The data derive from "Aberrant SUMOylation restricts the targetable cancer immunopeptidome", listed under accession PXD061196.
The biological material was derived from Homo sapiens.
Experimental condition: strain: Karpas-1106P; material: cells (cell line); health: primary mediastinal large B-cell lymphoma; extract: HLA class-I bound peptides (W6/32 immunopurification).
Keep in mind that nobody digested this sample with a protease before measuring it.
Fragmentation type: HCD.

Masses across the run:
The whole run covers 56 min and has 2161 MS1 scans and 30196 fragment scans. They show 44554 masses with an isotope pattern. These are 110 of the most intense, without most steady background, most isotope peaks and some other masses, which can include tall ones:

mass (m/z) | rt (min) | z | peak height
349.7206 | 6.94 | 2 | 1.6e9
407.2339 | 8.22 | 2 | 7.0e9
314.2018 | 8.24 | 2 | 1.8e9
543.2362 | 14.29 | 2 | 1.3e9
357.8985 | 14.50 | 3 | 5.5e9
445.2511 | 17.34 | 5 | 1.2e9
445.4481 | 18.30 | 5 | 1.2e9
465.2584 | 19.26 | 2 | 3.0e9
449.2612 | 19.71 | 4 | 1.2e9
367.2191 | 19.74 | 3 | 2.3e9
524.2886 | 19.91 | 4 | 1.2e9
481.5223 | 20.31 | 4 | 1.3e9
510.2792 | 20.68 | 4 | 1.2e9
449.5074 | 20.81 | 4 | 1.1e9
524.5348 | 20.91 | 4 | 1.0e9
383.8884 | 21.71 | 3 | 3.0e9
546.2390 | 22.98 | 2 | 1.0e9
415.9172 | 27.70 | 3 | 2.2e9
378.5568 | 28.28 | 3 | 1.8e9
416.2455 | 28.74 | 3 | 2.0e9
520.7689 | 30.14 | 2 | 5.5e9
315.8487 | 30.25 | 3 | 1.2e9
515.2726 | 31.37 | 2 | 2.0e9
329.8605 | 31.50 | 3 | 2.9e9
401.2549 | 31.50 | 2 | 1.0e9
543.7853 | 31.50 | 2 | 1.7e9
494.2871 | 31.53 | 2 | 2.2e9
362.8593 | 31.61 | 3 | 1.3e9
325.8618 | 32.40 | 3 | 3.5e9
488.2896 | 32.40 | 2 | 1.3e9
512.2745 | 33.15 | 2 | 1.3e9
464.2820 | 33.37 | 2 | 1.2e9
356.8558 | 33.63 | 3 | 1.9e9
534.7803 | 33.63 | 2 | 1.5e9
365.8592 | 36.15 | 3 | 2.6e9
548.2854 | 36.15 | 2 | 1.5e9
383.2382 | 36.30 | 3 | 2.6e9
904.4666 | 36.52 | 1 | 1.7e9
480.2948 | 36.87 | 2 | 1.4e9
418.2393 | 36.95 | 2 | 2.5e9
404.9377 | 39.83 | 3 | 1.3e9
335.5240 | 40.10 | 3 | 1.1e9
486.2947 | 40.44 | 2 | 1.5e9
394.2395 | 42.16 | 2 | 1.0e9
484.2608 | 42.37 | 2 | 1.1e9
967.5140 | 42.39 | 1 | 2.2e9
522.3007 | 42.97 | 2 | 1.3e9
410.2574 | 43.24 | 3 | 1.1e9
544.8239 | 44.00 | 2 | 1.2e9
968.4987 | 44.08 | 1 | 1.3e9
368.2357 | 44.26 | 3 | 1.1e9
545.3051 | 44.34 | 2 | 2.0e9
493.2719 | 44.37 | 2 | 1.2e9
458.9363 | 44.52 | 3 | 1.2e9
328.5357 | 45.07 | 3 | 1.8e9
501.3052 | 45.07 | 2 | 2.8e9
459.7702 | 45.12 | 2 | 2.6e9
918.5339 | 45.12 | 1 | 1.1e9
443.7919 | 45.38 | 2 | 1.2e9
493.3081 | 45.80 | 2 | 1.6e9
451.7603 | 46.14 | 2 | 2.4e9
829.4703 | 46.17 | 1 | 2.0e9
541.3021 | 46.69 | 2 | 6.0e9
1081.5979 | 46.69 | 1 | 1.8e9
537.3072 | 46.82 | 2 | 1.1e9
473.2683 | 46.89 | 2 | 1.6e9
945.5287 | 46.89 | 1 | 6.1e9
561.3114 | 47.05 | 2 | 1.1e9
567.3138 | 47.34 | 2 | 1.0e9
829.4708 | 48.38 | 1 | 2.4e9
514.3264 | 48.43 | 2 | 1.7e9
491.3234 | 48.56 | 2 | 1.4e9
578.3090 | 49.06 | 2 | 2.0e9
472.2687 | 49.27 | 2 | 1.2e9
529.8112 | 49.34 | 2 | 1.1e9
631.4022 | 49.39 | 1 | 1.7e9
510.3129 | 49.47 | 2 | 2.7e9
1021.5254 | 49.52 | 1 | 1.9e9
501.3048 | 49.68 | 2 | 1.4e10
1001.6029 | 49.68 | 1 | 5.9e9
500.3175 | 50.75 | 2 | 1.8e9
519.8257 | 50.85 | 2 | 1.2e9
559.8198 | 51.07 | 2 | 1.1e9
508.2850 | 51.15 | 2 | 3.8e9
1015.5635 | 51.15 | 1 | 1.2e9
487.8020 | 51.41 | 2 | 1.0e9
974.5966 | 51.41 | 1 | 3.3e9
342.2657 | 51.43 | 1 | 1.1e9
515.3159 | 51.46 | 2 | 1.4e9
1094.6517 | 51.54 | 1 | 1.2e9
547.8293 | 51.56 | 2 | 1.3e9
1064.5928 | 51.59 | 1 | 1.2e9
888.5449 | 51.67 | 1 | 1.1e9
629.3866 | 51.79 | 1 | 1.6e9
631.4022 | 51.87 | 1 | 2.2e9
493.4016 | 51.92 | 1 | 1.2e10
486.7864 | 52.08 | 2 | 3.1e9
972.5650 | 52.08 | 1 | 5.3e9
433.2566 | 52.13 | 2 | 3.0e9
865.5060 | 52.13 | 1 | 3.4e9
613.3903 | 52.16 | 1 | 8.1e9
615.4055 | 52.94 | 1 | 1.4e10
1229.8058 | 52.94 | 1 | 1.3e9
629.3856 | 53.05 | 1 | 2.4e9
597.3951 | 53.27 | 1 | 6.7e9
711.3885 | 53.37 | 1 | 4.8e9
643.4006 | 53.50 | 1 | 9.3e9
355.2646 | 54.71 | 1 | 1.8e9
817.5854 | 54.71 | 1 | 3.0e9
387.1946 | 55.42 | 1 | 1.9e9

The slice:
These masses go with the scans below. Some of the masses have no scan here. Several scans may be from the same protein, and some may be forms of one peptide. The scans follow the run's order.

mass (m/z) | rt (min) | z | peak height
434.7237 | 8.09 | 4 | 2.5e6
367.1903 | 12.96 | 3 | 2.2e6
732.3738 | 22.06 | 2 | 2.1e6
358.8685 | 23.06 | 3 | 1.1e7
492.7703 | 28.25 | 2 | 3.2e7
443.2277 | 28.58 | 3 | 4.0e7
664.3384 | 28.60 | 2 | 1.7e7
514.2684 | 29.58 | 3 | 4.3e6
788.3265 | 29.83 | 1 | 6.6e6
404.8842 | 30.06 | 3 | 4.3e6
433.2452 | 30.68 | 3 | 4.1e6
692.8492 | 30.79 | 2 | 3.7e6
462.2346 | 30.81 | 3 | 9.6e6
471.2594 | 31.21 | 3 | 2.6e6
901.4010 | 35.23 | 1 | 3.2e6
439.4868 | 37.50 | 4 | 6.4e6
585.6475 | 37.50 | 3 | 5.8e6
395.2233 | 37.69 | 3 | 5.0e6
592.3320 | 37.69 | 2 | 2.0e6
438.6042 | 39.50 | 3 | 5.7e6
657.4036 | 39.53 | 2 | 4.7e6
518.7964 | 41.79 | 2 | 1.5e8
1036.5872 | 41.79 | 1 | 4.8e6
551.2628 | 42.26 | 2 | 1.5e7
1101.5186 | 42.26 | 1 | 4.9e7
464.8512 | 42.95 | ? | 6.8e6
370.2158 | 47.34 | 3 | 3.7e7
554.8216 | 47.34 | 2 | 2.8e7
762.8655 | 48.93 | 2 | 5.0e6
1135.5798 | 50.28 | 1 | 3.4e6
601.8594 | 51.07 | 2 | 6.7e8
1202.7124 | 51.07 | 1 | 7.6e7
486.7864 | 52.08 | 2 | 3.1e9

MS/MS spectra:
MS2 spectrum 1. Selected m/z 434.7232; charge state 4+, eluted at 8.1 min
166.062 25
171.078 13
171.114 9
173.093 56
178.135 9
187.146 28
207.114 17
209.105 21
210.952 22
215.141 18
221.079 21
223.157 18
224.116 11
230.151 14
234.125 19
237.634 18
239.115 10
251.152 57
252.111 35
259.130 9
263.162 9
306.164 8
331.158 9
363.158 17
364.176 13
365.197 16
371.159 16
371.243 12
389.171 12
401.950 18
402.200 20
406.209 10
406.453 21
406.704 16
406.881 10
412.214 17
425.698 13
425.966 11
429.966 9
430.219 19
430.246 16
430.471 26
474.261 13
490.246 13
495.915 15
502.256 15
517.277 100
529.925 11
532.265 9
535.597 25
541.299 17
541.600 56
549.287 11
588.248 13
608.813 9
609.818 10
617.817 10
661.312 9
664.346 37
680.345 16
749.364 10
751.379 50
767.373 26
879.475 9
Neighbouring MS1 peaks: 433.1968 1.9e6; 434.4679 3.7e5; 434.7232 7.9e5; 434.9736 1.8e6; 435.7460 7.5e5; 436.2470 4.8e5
Assignment: unknown

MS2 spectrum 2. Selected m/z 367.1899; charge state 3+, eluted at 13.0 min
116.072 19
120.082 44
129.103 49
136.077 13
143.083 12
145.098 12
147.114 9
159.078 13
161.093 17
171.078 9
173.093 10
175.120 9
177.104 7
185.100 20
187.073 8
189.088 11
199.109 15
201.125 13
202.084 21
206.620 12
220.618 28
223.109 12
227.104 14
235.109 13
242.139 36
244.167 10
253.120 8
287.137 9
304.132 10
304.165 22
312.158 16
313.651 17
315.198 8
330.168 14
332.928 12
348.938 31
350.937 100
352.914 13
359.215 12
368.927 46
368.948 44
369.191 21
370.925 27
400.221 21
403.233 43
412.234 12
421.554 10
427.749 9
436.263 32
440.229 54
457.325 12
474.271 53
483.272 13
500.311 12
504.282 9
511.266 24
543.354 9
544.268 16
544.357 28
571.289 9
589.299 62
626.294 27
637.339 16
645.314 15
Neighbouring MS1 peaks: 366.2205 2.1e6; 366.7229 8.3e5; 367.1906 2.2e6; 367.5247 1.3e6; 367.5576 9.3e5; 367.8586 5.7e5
Assignment: PRDAADAVRE
Assignment confidence: very high, 99%
Assigned peaks: {"y2": 304.165, "y3": 403.233, "y4": 474.271, "y5": 589.299, "b3": 369.191, "b3++": 185.100, "b4": 440.229, "b4++": 220.618, "b5": 511.266, "b6": 626.294, "b6++": 313.651, "y2-NH3": 287.137, "y5-H2O": 571.289, "a4": 412.234, "a5": 483.272}

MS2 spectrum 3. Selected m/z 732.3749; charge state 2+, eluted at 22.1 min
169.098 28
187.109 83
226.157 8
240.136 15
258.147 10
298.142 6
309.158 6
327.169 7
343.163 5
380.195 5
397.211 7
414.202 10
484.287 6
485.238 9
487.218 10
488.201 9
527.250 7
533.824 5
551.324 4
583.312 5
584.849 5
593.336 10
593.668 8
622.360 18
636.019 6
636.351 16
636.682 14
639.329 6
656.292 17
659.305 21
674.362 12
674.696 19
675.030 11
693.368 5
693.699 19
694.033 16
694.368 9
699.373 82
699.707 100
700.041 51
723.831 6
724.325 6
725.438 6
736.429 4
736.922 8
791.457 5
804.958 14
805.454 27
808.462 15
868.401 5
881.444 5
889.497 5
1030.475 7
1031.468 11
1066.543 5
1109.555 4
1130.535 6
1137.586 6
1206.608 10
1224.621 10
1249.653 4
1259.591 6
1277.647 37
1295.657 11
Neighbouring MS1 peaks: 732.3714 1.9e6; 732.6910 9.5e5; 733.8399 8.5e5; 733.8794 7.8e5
Assignment: unknown

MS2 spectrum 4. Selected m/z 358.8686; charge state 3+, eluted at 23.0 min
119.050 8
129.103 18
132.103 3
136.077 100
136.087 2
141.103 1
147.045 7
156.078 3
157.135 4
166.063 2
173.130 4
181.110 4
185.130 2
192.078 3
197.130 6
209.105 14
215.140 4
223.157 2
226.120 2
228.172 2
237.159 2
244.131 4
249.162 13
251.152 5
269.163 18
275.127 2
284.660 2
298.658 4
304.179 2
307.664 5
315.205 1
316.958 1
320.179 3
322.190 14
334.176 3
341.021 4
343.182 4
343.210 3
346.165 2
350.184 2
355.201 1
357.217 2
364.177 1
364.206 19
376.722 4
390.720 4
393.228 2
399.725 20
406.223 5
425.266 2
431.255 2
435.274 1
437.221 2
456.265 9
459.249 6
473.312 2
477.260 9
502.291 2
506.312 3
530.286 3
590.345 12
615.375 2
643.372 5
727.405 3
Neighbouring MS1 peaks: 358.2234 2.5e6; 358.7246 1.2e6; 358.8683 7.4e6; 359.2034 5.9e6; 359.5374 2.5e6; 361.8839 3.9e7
Assignment: YLAHLAHHL
Assignment confidence: very high, 99%
Assigned peaks: {"y1": 132.103, "y2": 269.163, "y3": 406.223, "y4": 477.260, "y5": 590.345, "y6": 727.405, "y6++": 364.206, "y7++": 399.725, "y8++": 456.265, "y2-H2O": 251.152, "y4-H2O": 459.249, "a2": 249.162, "int LA-CO": 157.135, "int AH-CO": 181.110, "int LA": 185.130, "int AH": 209.105, "int HH": 275.127, "int LAH": 322.190, "int AHH": 346.165, "int AHLA": 393.228, "int LAHL": 435.274, "imm. Y": 136.077}

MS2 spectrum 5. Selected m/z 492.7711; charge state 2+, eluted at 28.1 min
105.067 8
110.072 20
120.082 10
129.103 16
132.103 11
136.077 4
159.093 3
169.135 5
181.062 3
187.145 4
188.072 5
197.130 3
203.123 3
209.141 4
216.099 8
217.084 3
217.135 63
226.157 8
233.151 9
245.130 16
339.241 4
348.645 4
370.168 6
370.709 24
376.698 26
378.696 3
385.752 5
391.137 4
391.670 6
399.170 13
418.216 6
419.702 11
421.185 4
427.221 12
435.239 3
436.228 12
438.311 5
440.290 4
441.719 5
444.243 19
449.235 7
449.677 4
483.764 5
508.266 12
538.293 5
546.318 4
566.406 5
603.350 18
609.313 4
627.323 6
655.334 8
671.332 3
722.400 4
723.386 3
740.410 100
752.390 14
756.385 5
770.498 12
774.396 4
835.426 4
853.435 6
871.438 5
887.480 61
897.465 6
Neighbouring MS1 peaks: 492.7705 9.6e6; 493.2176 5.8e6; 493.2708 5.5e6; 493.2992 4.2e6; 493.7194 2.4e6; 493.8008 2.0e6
Assignment: PFHRVDTI
Assignment confidence: very high, 99%
Assigned peaks: {"y1": 132.103, "y2": 233.151, "y5": 603.350, "y6": 740.410, "y6++": 370.709, "y7": 887.480, "y7++": 444.243, "b2": 245.130, "b4": 538.293, "b6": 752.390, "b6++": 376.698, "b7": 853.435, "b7++": 427.221, "y6-H2O": 722.400, "y6-NH3": 723.386, "y7-H2O++": 435.239, "b7-H2O": 835.426, "b7-H2O++": 418.216, "a2": 217.135, "precursor-H2O++": 483.764, "int DT": 217.084, "int HRVD": 508.266, "imm. H": 110.072, "imm. F": 120.082}

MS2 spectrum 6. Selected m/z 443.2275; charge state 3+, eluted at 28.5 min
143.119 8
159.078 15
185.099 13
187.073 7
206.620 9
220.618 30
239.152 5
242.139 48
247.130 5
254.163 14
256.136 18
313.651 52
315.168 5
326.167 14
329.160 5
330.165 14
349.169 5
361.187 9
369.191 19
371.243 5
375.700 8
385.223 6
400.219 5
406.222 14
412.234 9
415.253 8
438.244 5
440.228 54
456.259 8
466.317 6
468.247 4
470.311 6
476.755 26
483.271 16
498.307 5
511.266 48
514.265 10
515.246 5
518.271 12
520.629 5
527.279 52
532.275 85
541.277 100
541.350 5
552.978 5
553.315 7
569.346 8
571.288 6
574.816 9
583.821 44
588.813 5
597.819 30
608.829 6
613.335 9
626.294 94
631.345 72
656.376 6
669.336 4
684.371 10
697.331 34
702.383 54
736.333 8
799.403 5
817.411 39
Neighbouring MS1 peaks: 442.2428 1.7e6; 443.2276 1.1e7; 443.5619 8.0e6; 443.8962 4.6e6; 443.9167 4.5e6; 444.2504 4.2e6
Compared with scan 2, the neutral mass is about 228.11 Da heavier. Shared peaks include that scan's b3, b3++, b4, b4++, b5, b6 and b6++. Moved by the same mass: scan 2's y2 to 532.275 (y4 here), y3 to 631.345 (y5 here), y4 to 702.383 (y6 here), y5 to 817.411 (y7 here).
Assignment: PRDAADAVRELD
Assignment confidence: very high, 99%
Assigned peaks: {"y2": 247.130, "y4": 532.275, "y5": 631.345, "y6": 702.383, "y7": 817.411, "b2": 254.163, "b3": 369.191, "b3++": 185.099, "b4": 440.228, "b4++": 220.618, "b5": 511.266, "b5++": 256.136, "b6": 626.294, "b6++": 313.651, "b7": 697.331, "b7++": 349.169, "b9++": 476.755, "b10++": 541.277, "b11++": 597.819, "y4-H2O": 514.265, "y4-NH3": 515.246, "y5-H2O": 613.335, "y6-H2O": 684.371, "y7-H2O": 799.403, "b11-H2O++": 588.813, "a4": 412.234, "a5": 483.271, "a7": 669.336, "int DA-CO": 159.078, "int DA": 187.073, "int VRE": 385.223, "int AVRE": 456.259, "int VREL": 498.307}

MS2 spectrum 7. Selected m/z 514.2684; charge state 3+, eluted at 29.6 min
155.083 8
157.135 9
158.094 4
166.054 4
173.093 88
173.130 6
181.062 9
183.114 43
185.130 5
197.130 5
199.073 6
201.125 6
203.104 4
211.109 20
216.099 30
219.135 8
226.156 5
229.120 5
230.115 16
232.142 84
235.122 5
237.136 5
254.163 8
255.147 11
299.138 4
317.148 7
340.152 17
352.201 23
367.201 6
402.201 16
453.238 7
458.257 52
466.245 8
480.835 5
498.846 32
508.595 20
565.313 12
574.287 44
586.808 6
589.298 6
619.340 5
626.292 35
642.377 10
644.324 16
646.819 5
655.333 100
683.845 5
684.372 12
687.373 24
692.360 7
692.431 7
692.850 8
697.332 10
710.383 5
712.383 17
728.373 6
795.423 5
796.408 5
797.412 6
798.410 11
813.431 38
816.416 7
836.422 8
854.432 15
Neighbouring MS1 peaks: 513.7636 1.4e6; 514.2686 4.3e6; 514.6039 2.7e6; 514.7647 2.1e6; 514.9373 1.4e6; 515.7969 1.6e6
Against scan 6, the neutral mass is about 213.12 Da heavier. Recurring here: that scan's b2, b6 and b7.
Assignment: PRDAADAVRELDGR
Assignment confidence: very high, 99%
Assigned peaks: {"y2": 232.142, "y5": 589.298, "y8++": 458.257, "y11++": 586.808, "y12++": 644.324, "b2": 254.163, "b6": 626.292, "b7": 697.332, "b8": 796.408, "b12++": 655.333, "b13++": 683.845, "y1-NH3": 158.094, "y6-NH3": 728.373, "b2-NH3": 237.136, "b12-NH3++": 646.819, "precursor-NH3+++": 508.595}

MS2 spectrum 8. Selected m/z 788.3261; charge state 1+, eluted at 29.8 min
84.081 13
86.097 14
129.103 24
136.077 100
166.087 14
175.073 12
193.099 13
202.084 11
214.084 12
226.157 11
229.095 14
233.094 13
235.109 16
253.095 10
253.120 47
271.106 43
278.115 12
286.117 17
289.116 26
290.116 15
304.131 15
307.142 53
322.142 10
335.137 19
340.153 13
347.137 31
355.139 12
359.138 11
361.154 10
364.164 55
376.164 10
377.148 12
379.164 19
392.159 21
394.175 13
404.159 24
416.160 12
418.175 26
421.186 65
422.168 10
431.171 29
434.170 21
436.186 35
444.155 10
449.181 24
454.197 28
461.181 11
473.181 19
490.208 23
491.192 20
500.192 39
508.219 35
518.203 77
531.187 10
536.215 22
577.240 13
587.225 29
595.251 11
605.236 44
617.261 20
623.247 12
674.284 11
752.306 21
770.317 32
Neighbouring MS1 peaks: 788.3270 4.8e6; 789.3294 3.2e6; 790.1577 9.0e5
Assignment: GGGYGGSSF
Assignment confidence: very high, 99%
Assigned peaks: {"y1": 166.087, "y2": 253.120, "y3": 340.153, "y5": 454.197, "y6": 617.261, "y7": 674.284, "b4": 335.137, "b5": 392.159, "b6": 449.181, "b7": 536.215, "b8": 623.247, "y2-H2O": 235.109, "y3-H2O": 322.142, "y4-H2O": 379.164, "y5-H2O": 436.186, "b6-H2O": 431.171, "b7-H2O": 518.203, "b8-H2O": 605.236, "a4": 307.142, "a5": 364.164, "a6": 421.186, "a7": 508.219, "a8": 595.251, "precursor-H2O": 770.317, "int GGS": 202.084, "int GGY": 278.115, "int GGSS": 289.116, "imm. Y": 136.077}

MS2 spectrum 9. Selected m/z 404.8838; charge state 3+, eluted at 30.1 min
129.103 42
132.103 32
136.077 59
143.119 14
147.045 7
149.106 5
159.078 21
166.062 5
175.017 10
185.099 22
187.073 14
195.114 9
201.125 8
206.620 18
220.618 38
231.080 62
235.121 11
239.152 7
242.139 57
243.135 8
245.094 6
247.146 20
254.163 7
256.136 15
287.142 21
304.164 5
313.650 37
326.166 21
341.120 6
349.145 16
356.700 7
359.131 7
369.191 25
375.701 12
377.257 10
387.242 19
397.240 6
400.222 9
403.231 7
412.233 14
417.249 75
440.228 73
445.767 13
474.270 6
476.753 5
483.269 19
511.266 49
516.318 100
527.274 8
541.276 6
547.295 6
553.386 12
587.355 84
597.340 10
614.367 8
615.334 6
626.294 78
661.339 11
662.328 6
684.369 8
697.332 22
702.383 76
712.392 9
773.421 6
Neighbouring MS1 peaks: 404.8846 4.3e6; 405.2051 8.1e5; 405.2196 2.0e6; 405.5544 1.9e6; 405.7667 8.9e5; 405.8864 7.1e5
Against scan 2, this peptide measures about 113.08 Da heavier. The peaks in common include that scan's b3, b3++, b4, b4++, b5, b6 and b6++. Moved by the same mass: scan 2's y2 to 417.249 (y3 here), y3 to 516.318 (y4 here), y4 to 587.355 (y5 here), y5 to 702.383 (y6 here).
Assignment: PRDAADAVREL
Assignment confidence: very high, 99%
Assigned peaks: {"y1": 132.103, "y3": 417.249, "y4": 516.318, "y5": 587.355, "y6": 702.383, "y7": 773.421, "b2": 254.163, "b3": 369.191, "b3++": 185.099, "b4": 440.228, "b4++": 220.618, "b5": 511.266, "b5++": 256.136, "b6": 626.294, "b6++": 313.650, "b7": 697.332, "b9++": 476.753, "b10++": 541.276, "y2-H2O": 243.135, "y3-NH3": 400.222, "y6-H2O": 684.369, "a4": 412.233, "a5": 483.269, "int DA-CO": 159.078, "int DA": 187.073}

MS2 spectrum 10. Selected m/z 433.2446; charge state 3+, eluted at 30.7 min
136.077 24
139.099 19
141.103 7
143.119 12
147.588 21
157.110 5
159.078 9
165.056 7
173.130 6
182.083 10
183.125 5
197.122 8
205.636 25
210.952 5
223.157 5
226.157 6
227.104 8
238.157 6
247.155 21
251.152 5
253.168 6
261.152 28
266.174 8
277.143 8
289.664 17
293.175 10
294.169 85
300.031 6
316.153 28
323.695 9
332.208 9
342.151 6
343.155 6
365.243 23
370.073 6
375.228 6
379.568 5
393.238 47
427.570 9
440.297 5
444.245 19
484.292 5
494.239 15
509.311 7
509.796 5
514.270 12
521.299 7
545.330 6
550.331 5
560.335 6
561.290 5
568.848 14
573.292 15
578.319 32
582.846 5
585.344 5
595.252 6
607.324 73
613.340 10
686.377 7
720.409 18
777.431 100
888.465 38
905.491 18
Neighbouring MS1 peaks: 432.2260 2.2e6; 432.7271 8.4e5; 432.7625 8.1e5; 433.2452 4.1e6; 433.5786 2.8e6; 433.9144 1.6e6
Assignment: RHVQGILRGFD
Assignment confidence: very high, 99%
Assigned peaks: {"y4": 494.239, "y5": 607.324, "y6": 720.409, "y7": 777.431, "y8": 905.491, "b2": 294.169, "b2++": 147.588, "b3": 393.238, "b3++": 197.122, "b4": 521.299, "b4++": 261.152, "b5": 578.319, "b5++": 289.664, "b9++": 509.311, "b10++": 582.846, "y8-NH3": 888.465, "y8-H2O++": 444.245, "b2-NH3": 277.143, "b3-H2O": 375.228, "b5-NH3": 561.290, "a2": 266.174, "a3": 365.243, "precursor-NH3+++": 427.570}

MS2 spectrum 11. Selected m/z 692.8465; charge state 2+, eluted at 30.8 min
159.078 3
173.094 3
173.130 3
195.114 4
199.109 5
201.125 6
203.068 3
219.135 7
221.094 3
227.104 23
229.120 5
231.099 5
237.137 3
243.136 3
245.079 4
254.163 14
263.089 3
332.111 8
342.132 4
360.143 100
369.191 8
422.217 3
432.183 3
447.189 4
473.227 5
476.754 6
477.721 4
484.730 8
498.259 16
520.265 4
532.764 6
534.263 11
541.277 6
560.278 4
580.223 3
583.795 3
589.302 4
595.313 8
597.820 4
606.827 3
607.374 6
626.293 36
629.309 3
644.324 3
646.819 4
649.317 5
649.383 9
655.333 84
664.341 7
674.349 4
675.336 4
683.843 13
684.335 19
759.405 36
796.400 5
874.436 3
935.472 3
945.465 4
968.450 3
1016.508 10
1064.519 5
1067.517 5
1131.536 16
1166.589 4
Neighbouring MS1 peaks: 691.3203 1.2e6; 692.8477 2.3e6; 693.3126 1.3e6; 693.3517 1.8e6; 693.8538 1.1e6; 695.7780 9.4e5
Relative to scan 6, the neutral mass is about 57.02 Da heavier. Shared peaks include that scan's b2, b3, b6, b9++, b10++ and b11++. Shifted by that mass: scan 6's y4 to 589.302 (y5 here), y6 to 759.405 (y7 here), y7 to 874.436 (y8 here).
Assignment: PRDAADAVRELDG
Assignment confidence: very high, 99%
Assigned peaks: {"y5": 589.302, "y7": 759.405, "y8": 874.436, "y9": 945.465, "y10": 1016.508, "y11": 1131.536, "y12++": 644.324, "b2": 254.163, "b3": 369.191, "b6": 626.293, "b8": 796.400, "b9++": 476.754, "b10++": 541.277, "b11++": 597.820, "b12++": 655.333, "b2-NH3": 237.137, "b4-H2O": 422.217, "b9-NH3": 935.472, "b10-NH3": 1064.519, "b10-NH3++": 532.764, "b12-NH3++": 646.819, "precursor-H2O++": 683.843, "precursor-NH3++": 684.335, "int LD-CO": 201.125, "int LD": 229.120, "int EL": 243.136}

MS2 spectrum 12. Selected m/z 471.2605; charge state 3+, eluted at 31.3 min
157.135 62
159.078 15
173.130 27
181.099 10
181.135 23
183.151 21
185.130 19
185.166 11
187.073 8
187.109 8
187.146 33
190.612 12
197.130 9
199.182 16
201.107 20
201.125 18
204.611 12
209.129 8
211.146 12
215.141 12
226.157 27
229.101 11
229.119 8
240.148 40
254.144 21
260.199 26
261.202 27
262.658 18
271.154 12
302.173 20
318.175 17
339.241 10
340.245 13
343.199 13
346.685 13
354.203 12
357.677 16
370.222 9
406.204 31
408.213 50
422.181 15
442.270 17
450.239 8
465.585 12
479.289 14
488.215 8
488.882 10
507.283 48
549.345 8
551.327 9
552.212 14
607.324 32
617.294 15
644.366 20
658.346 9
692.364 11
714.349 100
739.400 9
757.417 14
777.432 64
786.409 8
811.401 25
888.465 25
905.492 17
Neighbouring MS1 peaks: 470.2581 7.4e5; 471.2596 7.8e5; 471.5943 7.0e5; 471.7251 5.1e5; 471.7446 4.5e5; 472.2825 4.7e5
Against scan 10, this peptide measures about 114.05 Da heavier. Shared peaks include that scan's y5, y7 and y8. Shifted by that mass, divided by the ion's charge: scan 10's b2 to 408.213 (b4 here), b2++ to 204.611 (b4++ here), b3 to 507.283 (b5 here), b3++ to 254.144 (b5++ here), b4++ to 318.175 (b6++ here).
Assignment: GGRHVQGILRGFD
Assignment confidence: very high, 99%
Assigned peaks: {"y5": 607.324, "y7": 777.432, "y8": 905.492, "b3": 271.154, "b4": 408.213, "b4++": 204.611, "b5": 507.283, "b5++": 254.144, "b6++": 318.175, "b7": 692.364, "b7++": 346.685, "y8-NH3": 888.465, "a5": 479.289, "precursor-NH3+++": 465.585}

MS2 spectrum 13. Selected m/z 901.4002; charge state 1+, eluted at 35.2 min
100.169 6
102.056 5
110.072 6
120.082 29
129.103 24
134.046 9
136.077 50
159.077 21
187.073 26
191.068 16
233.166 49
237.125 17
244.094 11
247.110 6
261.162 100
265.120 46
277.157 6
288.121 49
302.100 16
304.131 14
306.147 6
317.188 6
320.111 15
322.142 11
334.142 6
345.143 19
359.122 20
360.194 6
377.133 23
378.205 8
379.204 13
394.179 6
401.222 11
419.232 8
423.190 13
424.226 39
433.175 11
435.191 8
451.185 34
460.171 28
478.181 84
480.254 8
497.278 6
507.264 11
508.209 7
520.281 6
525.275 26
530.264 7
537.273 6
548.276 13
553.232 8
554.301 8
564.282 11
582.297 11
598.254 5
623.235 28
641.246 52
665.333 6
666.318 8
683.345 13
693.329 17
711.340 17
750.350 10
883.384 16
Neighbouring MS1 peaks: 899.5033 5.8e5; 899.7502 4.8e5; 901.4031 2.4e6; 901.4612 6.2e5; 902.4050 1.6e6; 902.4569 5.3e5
Assignment: FLYTGEGD
Assignment confidence: very high, 99%
Assigned peaks: {"y1": 134.046, "y2": 191.068, "y3": 320.111, "y4": 377.133, "y5": 478.181, "y6": 641.246, "b2": 261.162, "b3": 424.226, "b4": 525.275, "b5": 582.297, "b6": 711.340, "y3-H2O": 302.100, "y4-H2O": 359.122, "y5-H2O": 460.171, "y6-H2O": 623.235, "b4-H2O": 507.264, "b5-H2O": 564.282, "b6-H2O": 693.329, "b7-H2O": 750.350, "a2": 233.166, "a4": 497.278, "a5": 554.301, "a6": 683.345, "precursor-H2O": 883.384, "int TG": 159.077, "int GE": 187.073, "int YT-CO": 237.125, "int GEG": 244.094, "int YT-H2O": 247.110, "int YT": 265.120, "int LY": 277.157, "int TGE": 288.121, "int YTG-H2O": 304.131, "int YTG": 322.142, "int TGEG": 345.143, "int LYT-H2O": 360.194, "int LYT": 378.205, "int YTGE": 451.185, "imm. E": 102.056, "imm. F": 120.082, "imm. Y": 136.077}

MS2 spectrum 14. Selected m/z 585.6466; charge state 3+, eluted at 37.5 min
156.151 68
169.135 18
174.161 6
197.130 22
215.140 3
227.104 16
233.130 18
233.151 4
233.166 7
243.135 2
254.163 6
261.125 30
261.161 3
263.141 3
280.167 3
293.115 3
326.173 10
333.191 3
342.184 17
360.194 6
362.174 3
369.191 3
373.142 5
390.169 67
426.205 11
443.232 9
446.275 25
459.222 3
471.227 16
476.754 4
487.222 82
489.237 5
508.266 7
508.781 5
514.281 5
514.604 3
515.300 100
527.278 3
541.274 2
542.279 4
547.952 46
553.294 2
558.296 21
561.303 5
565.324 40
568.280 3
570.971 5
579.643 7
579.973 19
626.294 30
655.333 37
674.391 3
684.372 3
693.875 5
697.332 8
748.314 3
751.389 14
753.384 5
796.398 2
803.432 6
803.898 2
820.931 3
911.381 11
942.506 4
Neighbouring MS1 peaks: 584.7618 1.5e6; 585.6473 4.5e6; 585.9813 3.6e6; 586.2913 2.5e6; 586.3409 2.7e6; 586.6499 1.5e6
Against scan 7, this peptide measures about 214.13 Da heavier. Recurring here: that scan's b2, b6, b7, b8 and b12++. Shifted by that mass, divided by the ion's charge: that scan's y2 to 446.275 (y4 here), y5 to 803.432 (y7 here), y8++ to 565.324 (y10++ here), y11++ to 693.875 (y13++ here), y12++ to 751.389 (y14++ here).
Assignment: PRDAADAVRELDGRTL
Assignment confidence: very high, 99%
Assigned peaks: {"y2": 233.151, "y4": 446.275, "y5": 561.303, "y6": 674.391, "y7": 803.432, "y10++": 565.324, "y13++": 693.875, "y14++": 751.389, "y15+++": 553.294, "b2": 254.163, "b3": 369.191, "b6": 626.294, "b7": 697.332, "b8": 796.398, "b9++": 476.754, "b10++": 541.274, "b12++": 655.333, "y2-H2O": 215.140, "y8-NH3": 942.506, "y15-NH3++": 820.931, "b14-NH3++": 753.384, "b15-NH3++": 803.898, "precursor-H2O+++": 579.643, "precursor-NH3+++": 579.973}

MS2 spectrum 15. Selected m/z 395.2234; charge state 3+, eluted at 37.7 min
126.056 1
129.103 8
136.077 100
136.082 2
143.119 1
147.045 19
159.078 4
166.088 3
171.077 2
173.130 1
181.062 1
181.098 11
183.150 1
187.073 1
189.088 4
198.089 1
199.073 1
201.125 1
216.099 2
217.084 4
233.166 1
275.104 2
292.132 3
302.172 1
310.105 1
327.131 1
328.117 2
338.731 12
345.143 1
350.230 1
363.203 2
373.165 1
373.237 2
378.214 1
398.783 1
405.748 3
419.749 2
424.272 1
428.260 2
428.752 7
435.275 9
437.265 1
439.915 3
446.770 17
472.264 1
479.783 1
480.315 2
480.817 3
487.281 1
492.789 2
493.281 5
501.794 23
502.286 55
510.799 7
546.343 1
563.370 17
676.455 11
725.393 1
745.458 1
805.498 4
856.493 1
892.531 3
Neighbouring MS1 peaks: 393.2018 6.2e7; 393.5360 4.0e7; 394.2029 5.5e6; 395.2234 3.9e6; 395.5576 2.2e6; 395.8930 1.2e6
Assignment: YQSEIKRLF
Assignment confidence: very high, 99%
Assigned peaks: {"y1": 166.088, "y3": 435.275, "y4": 563.370, "y5": 676.455, "y5++": 338.731, "y6": 805.498, "y7": 892.531, "y7++": 446.770, "y8++": 510.799, "b2": 292.132, "y4-NH3": 546.343, "y8-H2O++": 501.794, "y8-NH3++": 502.286, "b2-NH3": 275.104, "int SE-CO": 189.088, "int QS-H2O": 198.089, "int SE-H2O": 199.073, "int QS": 216.099, "int SE": 217.084, "int QSE-H2O": 327.131, "int QSE": 345.143, "imm. Y": 136.077}

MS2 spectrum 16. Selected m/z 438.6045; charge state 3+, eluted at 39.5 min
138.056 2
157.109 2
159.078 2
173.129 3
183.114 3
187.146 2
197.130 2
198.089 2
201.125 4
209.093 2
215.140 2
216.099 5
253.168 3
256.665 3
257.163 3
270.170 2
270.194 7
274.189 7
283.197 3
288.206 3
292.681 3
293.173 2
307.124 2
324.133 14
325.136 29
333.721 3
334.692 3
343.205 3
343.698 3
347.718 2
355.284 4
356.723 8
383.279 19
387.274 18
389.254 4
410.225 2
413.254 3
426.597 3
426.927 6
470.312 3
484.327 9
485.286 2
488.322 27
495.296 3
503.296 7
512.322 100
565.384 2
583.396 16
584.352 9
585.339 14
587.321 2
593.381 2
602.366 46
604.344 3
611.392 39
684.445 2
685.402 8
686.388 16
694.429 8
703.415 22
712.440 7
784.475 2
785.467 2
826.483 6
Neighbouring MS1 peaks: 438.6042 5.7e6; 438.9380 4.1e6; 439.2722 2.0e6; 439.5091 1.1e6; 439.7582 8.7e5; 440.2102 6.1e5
Assignment: RLLEVTNTIRV
Assignment confidence: very high, 99%
Assigned peaks: {"y2": 274.189, "y3": 387.274, "y4": 488.322, "y5": 602.366, "y6": 703.415, "b2": 270.194, "b3": 383.279, "b4": 512.322, "b4++": 256.665, "b5": 611.392, "b6": 712.440, "b6++": 356.723, "b7": 826.483, "y2-NH3": 257.163, "y4-H2O": 470.312, "y5-H2O": 584.352, "y5-NH3": 585.339, "y5-H2O++": 292.681, "y5-NH3++": 293.173, "y6-H2O": 685.402, "y6-NH3": 686.388, "y6-H2O++": 343.205, "y6-NH3++": 343.698, "y7-H2O": 784.475, "b2-NH3": 253.168, "b4-NH3": 495.296, "b5-H2O": 593.381, "b6-H2O": 694.429, "b6-H2O++": 347.718, "a3": 355.284, "a4": 484.327, "a5": 583.396, "a6": 684.445, "int VT-CO": 173.129, "int VT-H2O": 183.114, "int TI-CO": 187.146, "int TI-H2O": 197.130, "int TN-H2O": 198.089, "int VT": 201.125, "int TI": 215.140, "int TN": 216.099, "int NTIR": 485.286}

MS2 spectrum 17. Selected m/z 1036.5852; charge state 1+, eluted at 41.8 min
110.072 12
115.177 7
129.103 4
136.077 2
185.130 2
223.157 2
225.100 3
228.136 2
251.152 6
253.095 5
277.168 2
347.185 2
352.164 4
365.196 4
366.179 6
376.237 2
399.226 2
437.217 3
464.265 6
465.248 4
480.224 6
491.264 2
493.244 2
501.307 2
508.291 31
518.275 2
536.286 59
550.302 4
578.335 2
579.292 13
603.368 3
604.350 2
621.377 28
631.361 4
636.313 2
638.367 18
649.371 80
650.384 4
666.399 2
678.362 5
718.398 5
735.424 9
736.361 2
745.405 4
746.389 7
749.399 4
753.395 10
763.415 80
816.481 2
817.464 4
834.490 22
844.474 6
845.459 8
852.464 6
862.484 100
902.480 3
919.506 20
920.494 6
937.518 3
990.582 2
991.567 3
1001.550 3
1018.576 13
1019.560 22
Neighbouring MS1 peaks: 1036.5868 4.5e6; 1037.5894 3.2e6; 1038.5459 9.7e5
Assignment: ALVDHLNVGV
Assignment confidence: very high, 99%
Assigned peaks: {"y5": 501.307, "y6": 638.367, "y7": 753.395, "y8": 852.464, "b2": 185.130, "b4": 399.226, "b5": 536.286, "b6": 649.371, "b7": 763.415, "b8": 862.484, "b9": 919.506, "y7-NH3": 736.361, "b5-H2O": 518.275, "b6-H2O": 631.361, "b7-H2O": 745.405, "b7-NH3": 746.389, "b8-H2O": 844.474, "b8-NH3": 845.459, "b9-NH3": 902.480, "a5": 508.291, "a6": 621.377, "a7": 735.424, "a8": 834.490, "precursor-H2O": 1018.576, "precursor-NH3": 1019.560, "int HL-CO": 223.157, "int DH-CO": 225.100, "int LN": 228.136, "int HL": 251.152, "int DH": 253.095, "int VDH": 352.164, "int HLN": 365.196, "int DHL": 366.179, "int HLNV": 464.265, "int LVDH": 465.248, "int DHLN": 480.224, "imm. H": 110.072}

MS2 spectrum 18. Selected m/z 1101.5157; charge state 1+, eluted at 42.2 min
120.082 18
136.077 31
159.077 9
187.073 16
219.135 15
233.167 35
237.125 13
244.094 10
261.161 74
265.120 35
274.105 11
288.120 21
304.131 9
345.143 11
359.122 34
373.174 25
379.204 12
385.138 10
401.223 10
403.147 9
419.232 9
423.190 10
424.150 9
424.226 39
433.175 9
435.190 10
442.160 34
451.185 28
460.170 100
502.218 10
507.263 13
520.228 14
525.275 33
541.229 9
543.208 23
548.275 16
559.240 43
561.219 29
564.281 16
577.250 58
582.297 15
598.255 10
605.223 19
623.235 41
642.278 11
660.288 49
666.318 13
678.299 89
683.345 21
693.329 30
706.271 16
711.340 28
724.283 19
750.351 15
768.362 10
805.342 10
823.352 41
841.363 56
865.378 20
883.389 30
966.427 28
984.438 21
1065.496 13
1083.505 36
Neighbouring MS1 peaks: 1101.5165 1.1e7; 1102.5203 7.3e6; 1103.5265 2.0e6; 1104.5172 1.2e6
Against scan 13, the neutral mass is about 200.12 Da heavier. Shared peaks include that scan's b2, b3, b4, b5 and b6. Moved by the same mass: scan 13's y3 to 520.228 (y5 here), y4 to 577.250 (y6 here), y5 to 678.299 (y7 here), y6 to 841.363 (y8 here).
Assignment: FLYTGEGDTV
Assignment confidence: very high, 99%
Assigned peaks: {"y2": 219.135, "y5": 520.228, "y6": 577.250, "y7": 678.299, "y8": 841.363, "b2": 261.161, "b3": 424.226, "b4": 525.275, "b5": 582.297, "b6": 711.340, "b7": 768.362, "b8": 883.389, "b9": 984.438, "y4-H2O": 373.174, "y5-H2O": 502.218, "y6-H2O": 559.240, "y7-H2O": 660.288, "y8-H2O": 823.352, "b5-H2O": 564.281, "b6-H2O": 693.329, "b7-H2O": 750.351, "b8-H2O": 865.378, "b9-H2O": 966.427, "a2": 233.167, "a6": 683.345, "precursor-H2O": 1083.505, "int TG": 159.077, "int GE": 187.073, "int YT-CO": 237.125, "int GEG": 244.094, "int YT": 265.120, "int GDT": 274.105, "int TGE": 288.120, "int TGEG": 345.143, "int GEGD": 359.122, "int EGDT": 403.147, "int YTGE": 451.185, "imm. F": 120.082, "imm. Y": 136.077}

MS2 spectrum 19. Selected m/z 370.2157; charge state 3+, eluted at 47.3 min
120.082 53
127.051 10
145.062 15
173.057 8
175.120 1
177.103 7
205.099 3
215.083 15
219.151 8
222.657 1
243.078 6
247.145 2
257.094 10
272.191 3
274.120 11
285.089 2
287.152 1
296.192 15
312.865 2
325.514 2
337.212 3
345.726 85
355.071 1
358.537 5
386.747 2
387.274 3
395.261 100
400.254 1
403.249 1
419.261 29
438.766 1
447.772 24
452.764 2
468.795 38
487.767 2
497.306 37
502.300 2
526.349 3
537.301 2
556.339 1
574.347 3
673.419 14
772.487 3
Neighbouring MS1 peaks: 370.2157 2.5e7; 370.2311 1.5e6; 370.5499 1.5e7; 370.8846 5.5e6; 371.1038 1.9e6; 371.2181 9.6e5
Assignment: DGFVFRIRV
Assignment confidence: very high, 99%
Assigned peaks: {"y3": 387.274, "y4++": 272.191, "y5++": 345.726, "y6++": 395.261, "y7++": 468.795, "y7+++": 312.865, "y8++": 497.306, "b2": 173.057, "y4-NH3": 526.349, "y5-NH3": 673.419, "y5-NH3++": 337.212, "y6-NH3": 772.487, "y6-NH3++": 386.747, "b8-NH3++": 487.767, "a2": 145.062, "int GF-CO": 177.103, "int GF": 205.099, "int FV-CO": 219.151, "int FV": 247.145, "int VFR": 403.249, "imm. F": 120.082}

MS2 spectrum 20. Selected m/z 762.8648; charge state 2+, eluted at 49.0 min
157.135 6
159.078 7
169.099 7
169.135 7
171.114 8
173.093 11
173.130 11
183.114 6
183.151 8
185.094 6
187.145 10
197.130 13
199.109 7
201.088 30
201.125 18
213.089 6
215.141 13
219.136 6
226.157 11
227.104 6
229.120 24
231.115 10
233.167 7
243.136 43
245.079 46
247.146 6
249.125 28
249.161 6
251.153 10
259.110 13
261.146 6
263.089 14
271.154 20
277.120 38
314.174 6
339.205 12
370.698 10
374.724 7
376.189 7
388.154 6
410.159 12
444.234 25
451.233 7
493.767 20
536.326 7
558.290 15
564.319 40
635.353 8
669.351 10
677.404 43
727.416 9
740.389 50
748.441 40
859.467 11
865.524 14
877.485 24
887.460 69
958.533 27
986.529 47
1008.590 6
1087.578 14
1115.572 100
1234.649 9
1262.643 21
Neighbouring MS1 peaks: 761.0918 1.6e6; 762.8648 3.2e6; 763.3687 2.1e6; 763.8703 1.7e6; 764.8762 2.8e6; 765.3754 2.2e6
Assignment: RNPPGFAFVEFED
Assignment confidence: very high, 99%
Assigned peaks: {"y2": 263.089, "y3": 410.159, "b2": 271.154, "b6": 669.351, "b7": 740.389, "b7++": 370.698, "b8": 887.460, "b8++": 444.234, "b9": 986.529, "b9++": 493.767, "b10": 1115.572, "b10++": 558.290, "b11": 1262.643, "y2-H2O": 245.079, "a8": 859.467, "a9": 958.533, "a10": 1087.578, "a11": 1234.649, "int VE-CO": 201.125, "int VE": 229.120, "int FV": 247.146, "int EF-CO": 249.125, "int EF-H2O": 259.110, "int EF": 277.120, "int FVE": 376.189}

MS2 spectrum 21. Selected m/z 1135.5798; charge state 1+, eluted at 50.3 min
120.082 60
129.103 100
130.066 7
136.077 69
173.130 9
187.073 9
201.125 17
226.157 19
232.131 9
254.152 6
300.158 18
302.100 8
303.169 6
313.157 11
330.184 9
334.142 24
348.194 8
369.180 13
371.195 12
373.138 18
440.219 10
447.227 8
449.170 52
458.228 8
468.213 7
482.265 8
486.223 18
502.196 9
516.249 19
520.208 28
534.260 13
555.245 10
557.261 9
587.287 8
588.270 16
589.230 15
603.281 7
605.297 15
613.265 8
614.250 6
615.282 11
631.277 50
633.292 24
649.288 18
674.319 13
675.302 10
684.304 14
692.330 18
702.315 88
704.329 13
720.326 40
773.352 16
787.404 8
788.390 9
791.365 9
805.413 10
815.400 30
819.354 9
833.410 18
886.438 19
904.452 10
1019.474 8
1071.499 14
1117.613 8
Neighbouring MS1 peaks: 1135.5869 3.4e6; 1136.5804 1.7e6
Assignment: SIFGEDALANV
Assignment confidence: high, 90%
Assigned peaks: {"y2": 232.131, "y3": 303.169, "y8": 788.390, "b2": 201.125, "b3": 348.194, "b5": 534.260, "b6": 649.288, "b7": 720.326, "b8": 833.410, "b9": 904.452, "b5-H2O": 516.249, "b6-H2O": 631.277, "b7-H2O": 702.315, "b8-H2O": 815.400, "b9-H2O": 886.438, "a2": 173.130, "a7": 692.330, "a8": 805.413, "int DAL": 300.158, "int GED": 302.100, "int FGE": 334.142, "int DALA": 371.195, "int GEDA": 373.138, "int IFGE": 447.227, "int FGED": 449.170, "imm. F": 120.082}

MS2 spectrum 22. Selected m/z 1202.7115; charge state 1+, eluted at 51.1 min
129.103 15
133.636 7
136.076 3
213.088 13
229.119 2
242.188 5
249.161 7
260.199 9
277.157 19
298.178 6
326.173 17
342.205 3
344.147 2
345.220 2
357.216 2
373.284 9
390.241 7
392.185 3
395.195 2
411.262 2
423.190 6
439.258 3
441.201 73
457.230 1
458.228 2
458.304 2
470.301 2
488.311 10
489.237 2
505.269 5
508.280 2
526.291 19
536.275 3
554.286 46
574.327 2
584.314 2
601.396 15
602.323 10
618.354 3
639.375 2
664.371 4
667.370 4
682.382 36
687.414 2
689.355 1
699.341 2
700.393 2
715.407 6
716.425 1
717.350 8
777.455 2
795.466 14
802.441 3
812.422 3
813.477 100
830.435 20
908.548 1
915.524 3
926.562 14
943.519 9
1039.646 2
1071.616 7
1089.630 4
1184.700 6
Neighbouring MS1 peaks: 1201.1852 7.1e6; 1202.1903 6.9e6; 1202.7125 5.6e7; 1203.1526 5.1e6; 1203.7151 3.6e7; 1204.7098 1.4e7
Assignment: YLIPDIDLKL
Assignment confidence: very high, 99%
Assigned peaks: {"y2": 260.199, "y3": 373.284, "y4": 488.311, "y5": 601.396, "y6": 716.425, "y7": 813.477, "y8": 926.562, "y9": 1039.646, "b2": 277.157, "b3": 390.241, "b5": 602.323, "b6": 715.407, "b7": 830.435, "b8": 943.519, "b9": 1071.616, "y2-H2O": 242.188, "y4-H2O": 470.301, "y7-H2O": 795.466, "y8-H2O": 908.548, "b5-H2O": 584.314, "b7-H2O": 812.422, "a2": 249.161, "a5": 574.327, "a6": 687.414, "a7": 802.441, "a8": 915.524, "precursor-H2O": 1184.700, "int PD": 213.088, "int DI": 229.119, "int IPD": 326.173, "int IDL": 342.205, "int DID": 344.147, "int DLK": 357.216, "int LIPD": 439.258, "int PDID": 441.201, "int DIDL": 457.230, "int PDIDL": 554.286, "int PDIDLK": 682.382, "imm. Y": 136.076}

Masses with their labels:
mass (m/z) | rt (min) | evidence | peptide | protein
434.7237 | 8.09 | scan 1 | no label | -
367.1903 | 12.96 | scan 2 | PRDAADAVRE | SRSF3
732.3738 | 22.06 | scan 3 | no label | -
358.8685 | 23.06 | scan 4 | YLAHLAHHL | NOL6
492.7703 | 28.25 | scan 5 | PFHRVDTI | LGALS9 (or a close relative)
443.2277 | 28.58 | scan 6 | PRDAADAVRELD | SRSF3
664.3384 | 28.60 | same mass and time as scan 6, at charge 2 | PRDAADAVRELD | SRSF3
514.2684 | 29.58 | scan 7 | PRDAADAVRELDGR | SRSF3
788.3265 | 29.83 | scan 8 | GGGYGGSSF | HNRNPA0
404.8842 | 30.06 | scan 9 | PRDAADAVREL | SRSF3
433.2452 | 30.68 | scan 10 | RHVQGILRGFD | SNRPGP15 (or a close relative)
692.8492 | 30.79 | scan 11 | PRDAADAVRELDG | SRSF3
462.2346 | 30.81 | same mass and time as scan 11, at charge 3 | PRDAADAVRELDG | SRSF3
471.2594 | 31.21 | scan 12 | GGRHVQGILRGFD | SNRPGP15 (or a close relative)
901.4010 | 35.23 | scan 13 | FLYTGEGD | XIAP
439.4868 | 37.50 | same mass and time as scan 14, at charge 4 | PRDAADAVRELDGRTL | SRSF3
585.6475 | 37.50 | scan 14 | PRDAADAVRELDGRTL | SRSF3
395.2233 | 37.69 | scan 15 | YQSEIKRLF | PARP14
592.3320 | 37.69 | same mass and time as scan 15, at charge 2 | YQSEIKRLF | PARP14
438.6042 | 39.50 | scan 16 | RLLEVTNTIRV | PARP14
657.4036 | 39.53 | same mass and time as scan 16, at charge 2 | RLLEVTNTIRV | PARP14
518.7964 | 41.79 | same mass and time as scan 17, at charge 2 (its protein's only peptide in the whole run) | ALVDHLNVGV | BLOC1S1 (rests on one peptide)
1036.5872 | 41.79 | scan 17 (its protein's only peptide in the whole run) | ALVDHLNVGV | BLOC1S1 (rests on one peptide)
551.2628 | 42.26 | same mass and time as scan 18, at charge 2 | FLYTGEGDTV | XIAP
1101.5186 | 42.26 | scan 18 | FLYTGEGDTV | XIAP
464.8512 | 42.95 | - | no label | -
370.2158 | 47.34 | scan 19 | DGFVFRIRV | NOL6
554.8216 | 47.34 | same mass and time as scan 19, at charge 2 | DGFVFRIRV | NOL6
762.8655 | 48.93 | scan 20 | RNPPGFAFVEFED | SRSF3 (or a close relative)
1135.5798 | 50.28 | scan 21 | SIFGEDALANV | COPB1
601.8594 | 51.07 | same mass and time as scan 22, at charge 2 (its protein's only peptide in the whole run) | YLIPDIDLKL | SMARCC1 (rests on one peptide)
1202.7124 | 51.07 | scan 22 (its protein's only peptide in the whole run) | YLIPDIDLKL | SMARCC1 (rests on one peptide)
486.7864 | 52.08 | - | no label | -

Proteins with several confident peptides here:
- Scans 2, 6, 7, 9, 11, 14 and 20: 7 peptides of Serine/arginine-rich splicing factor 3 (SRSF3, P84103). These scans cover residues 43-71 of its 164 residues. 1 of the peptides could also come from a close relative.
- Scans 4 and 19: 2 peptides of Nucleolar protein 6 (NOL6, Q9H6R4). These scans cover residues 206-214 and 789-797 of its 1146 residues.
- Scans 10 and 12: 2 peptides of Putative small nuclear ribonucleoprotein G-like protein 15 (SNRPGP15, A8MWD9). These scans cover residues 23-35 of its 76 residues. Each could also come from a close relative.
- Scans 13 and 18: 2 peptides of E3 ubiquitin-protein ligase XIAP (XIAP, P98170). These scans cover residues 52-61 of its 497 residues.
- Scans 15 and 16: 2 peptides of Protein mono-ADP-ribosyltransferase PARP14 (PARP14, Q460N5). These scans cover residues 222-232 and 761-769 of its 1801 residues.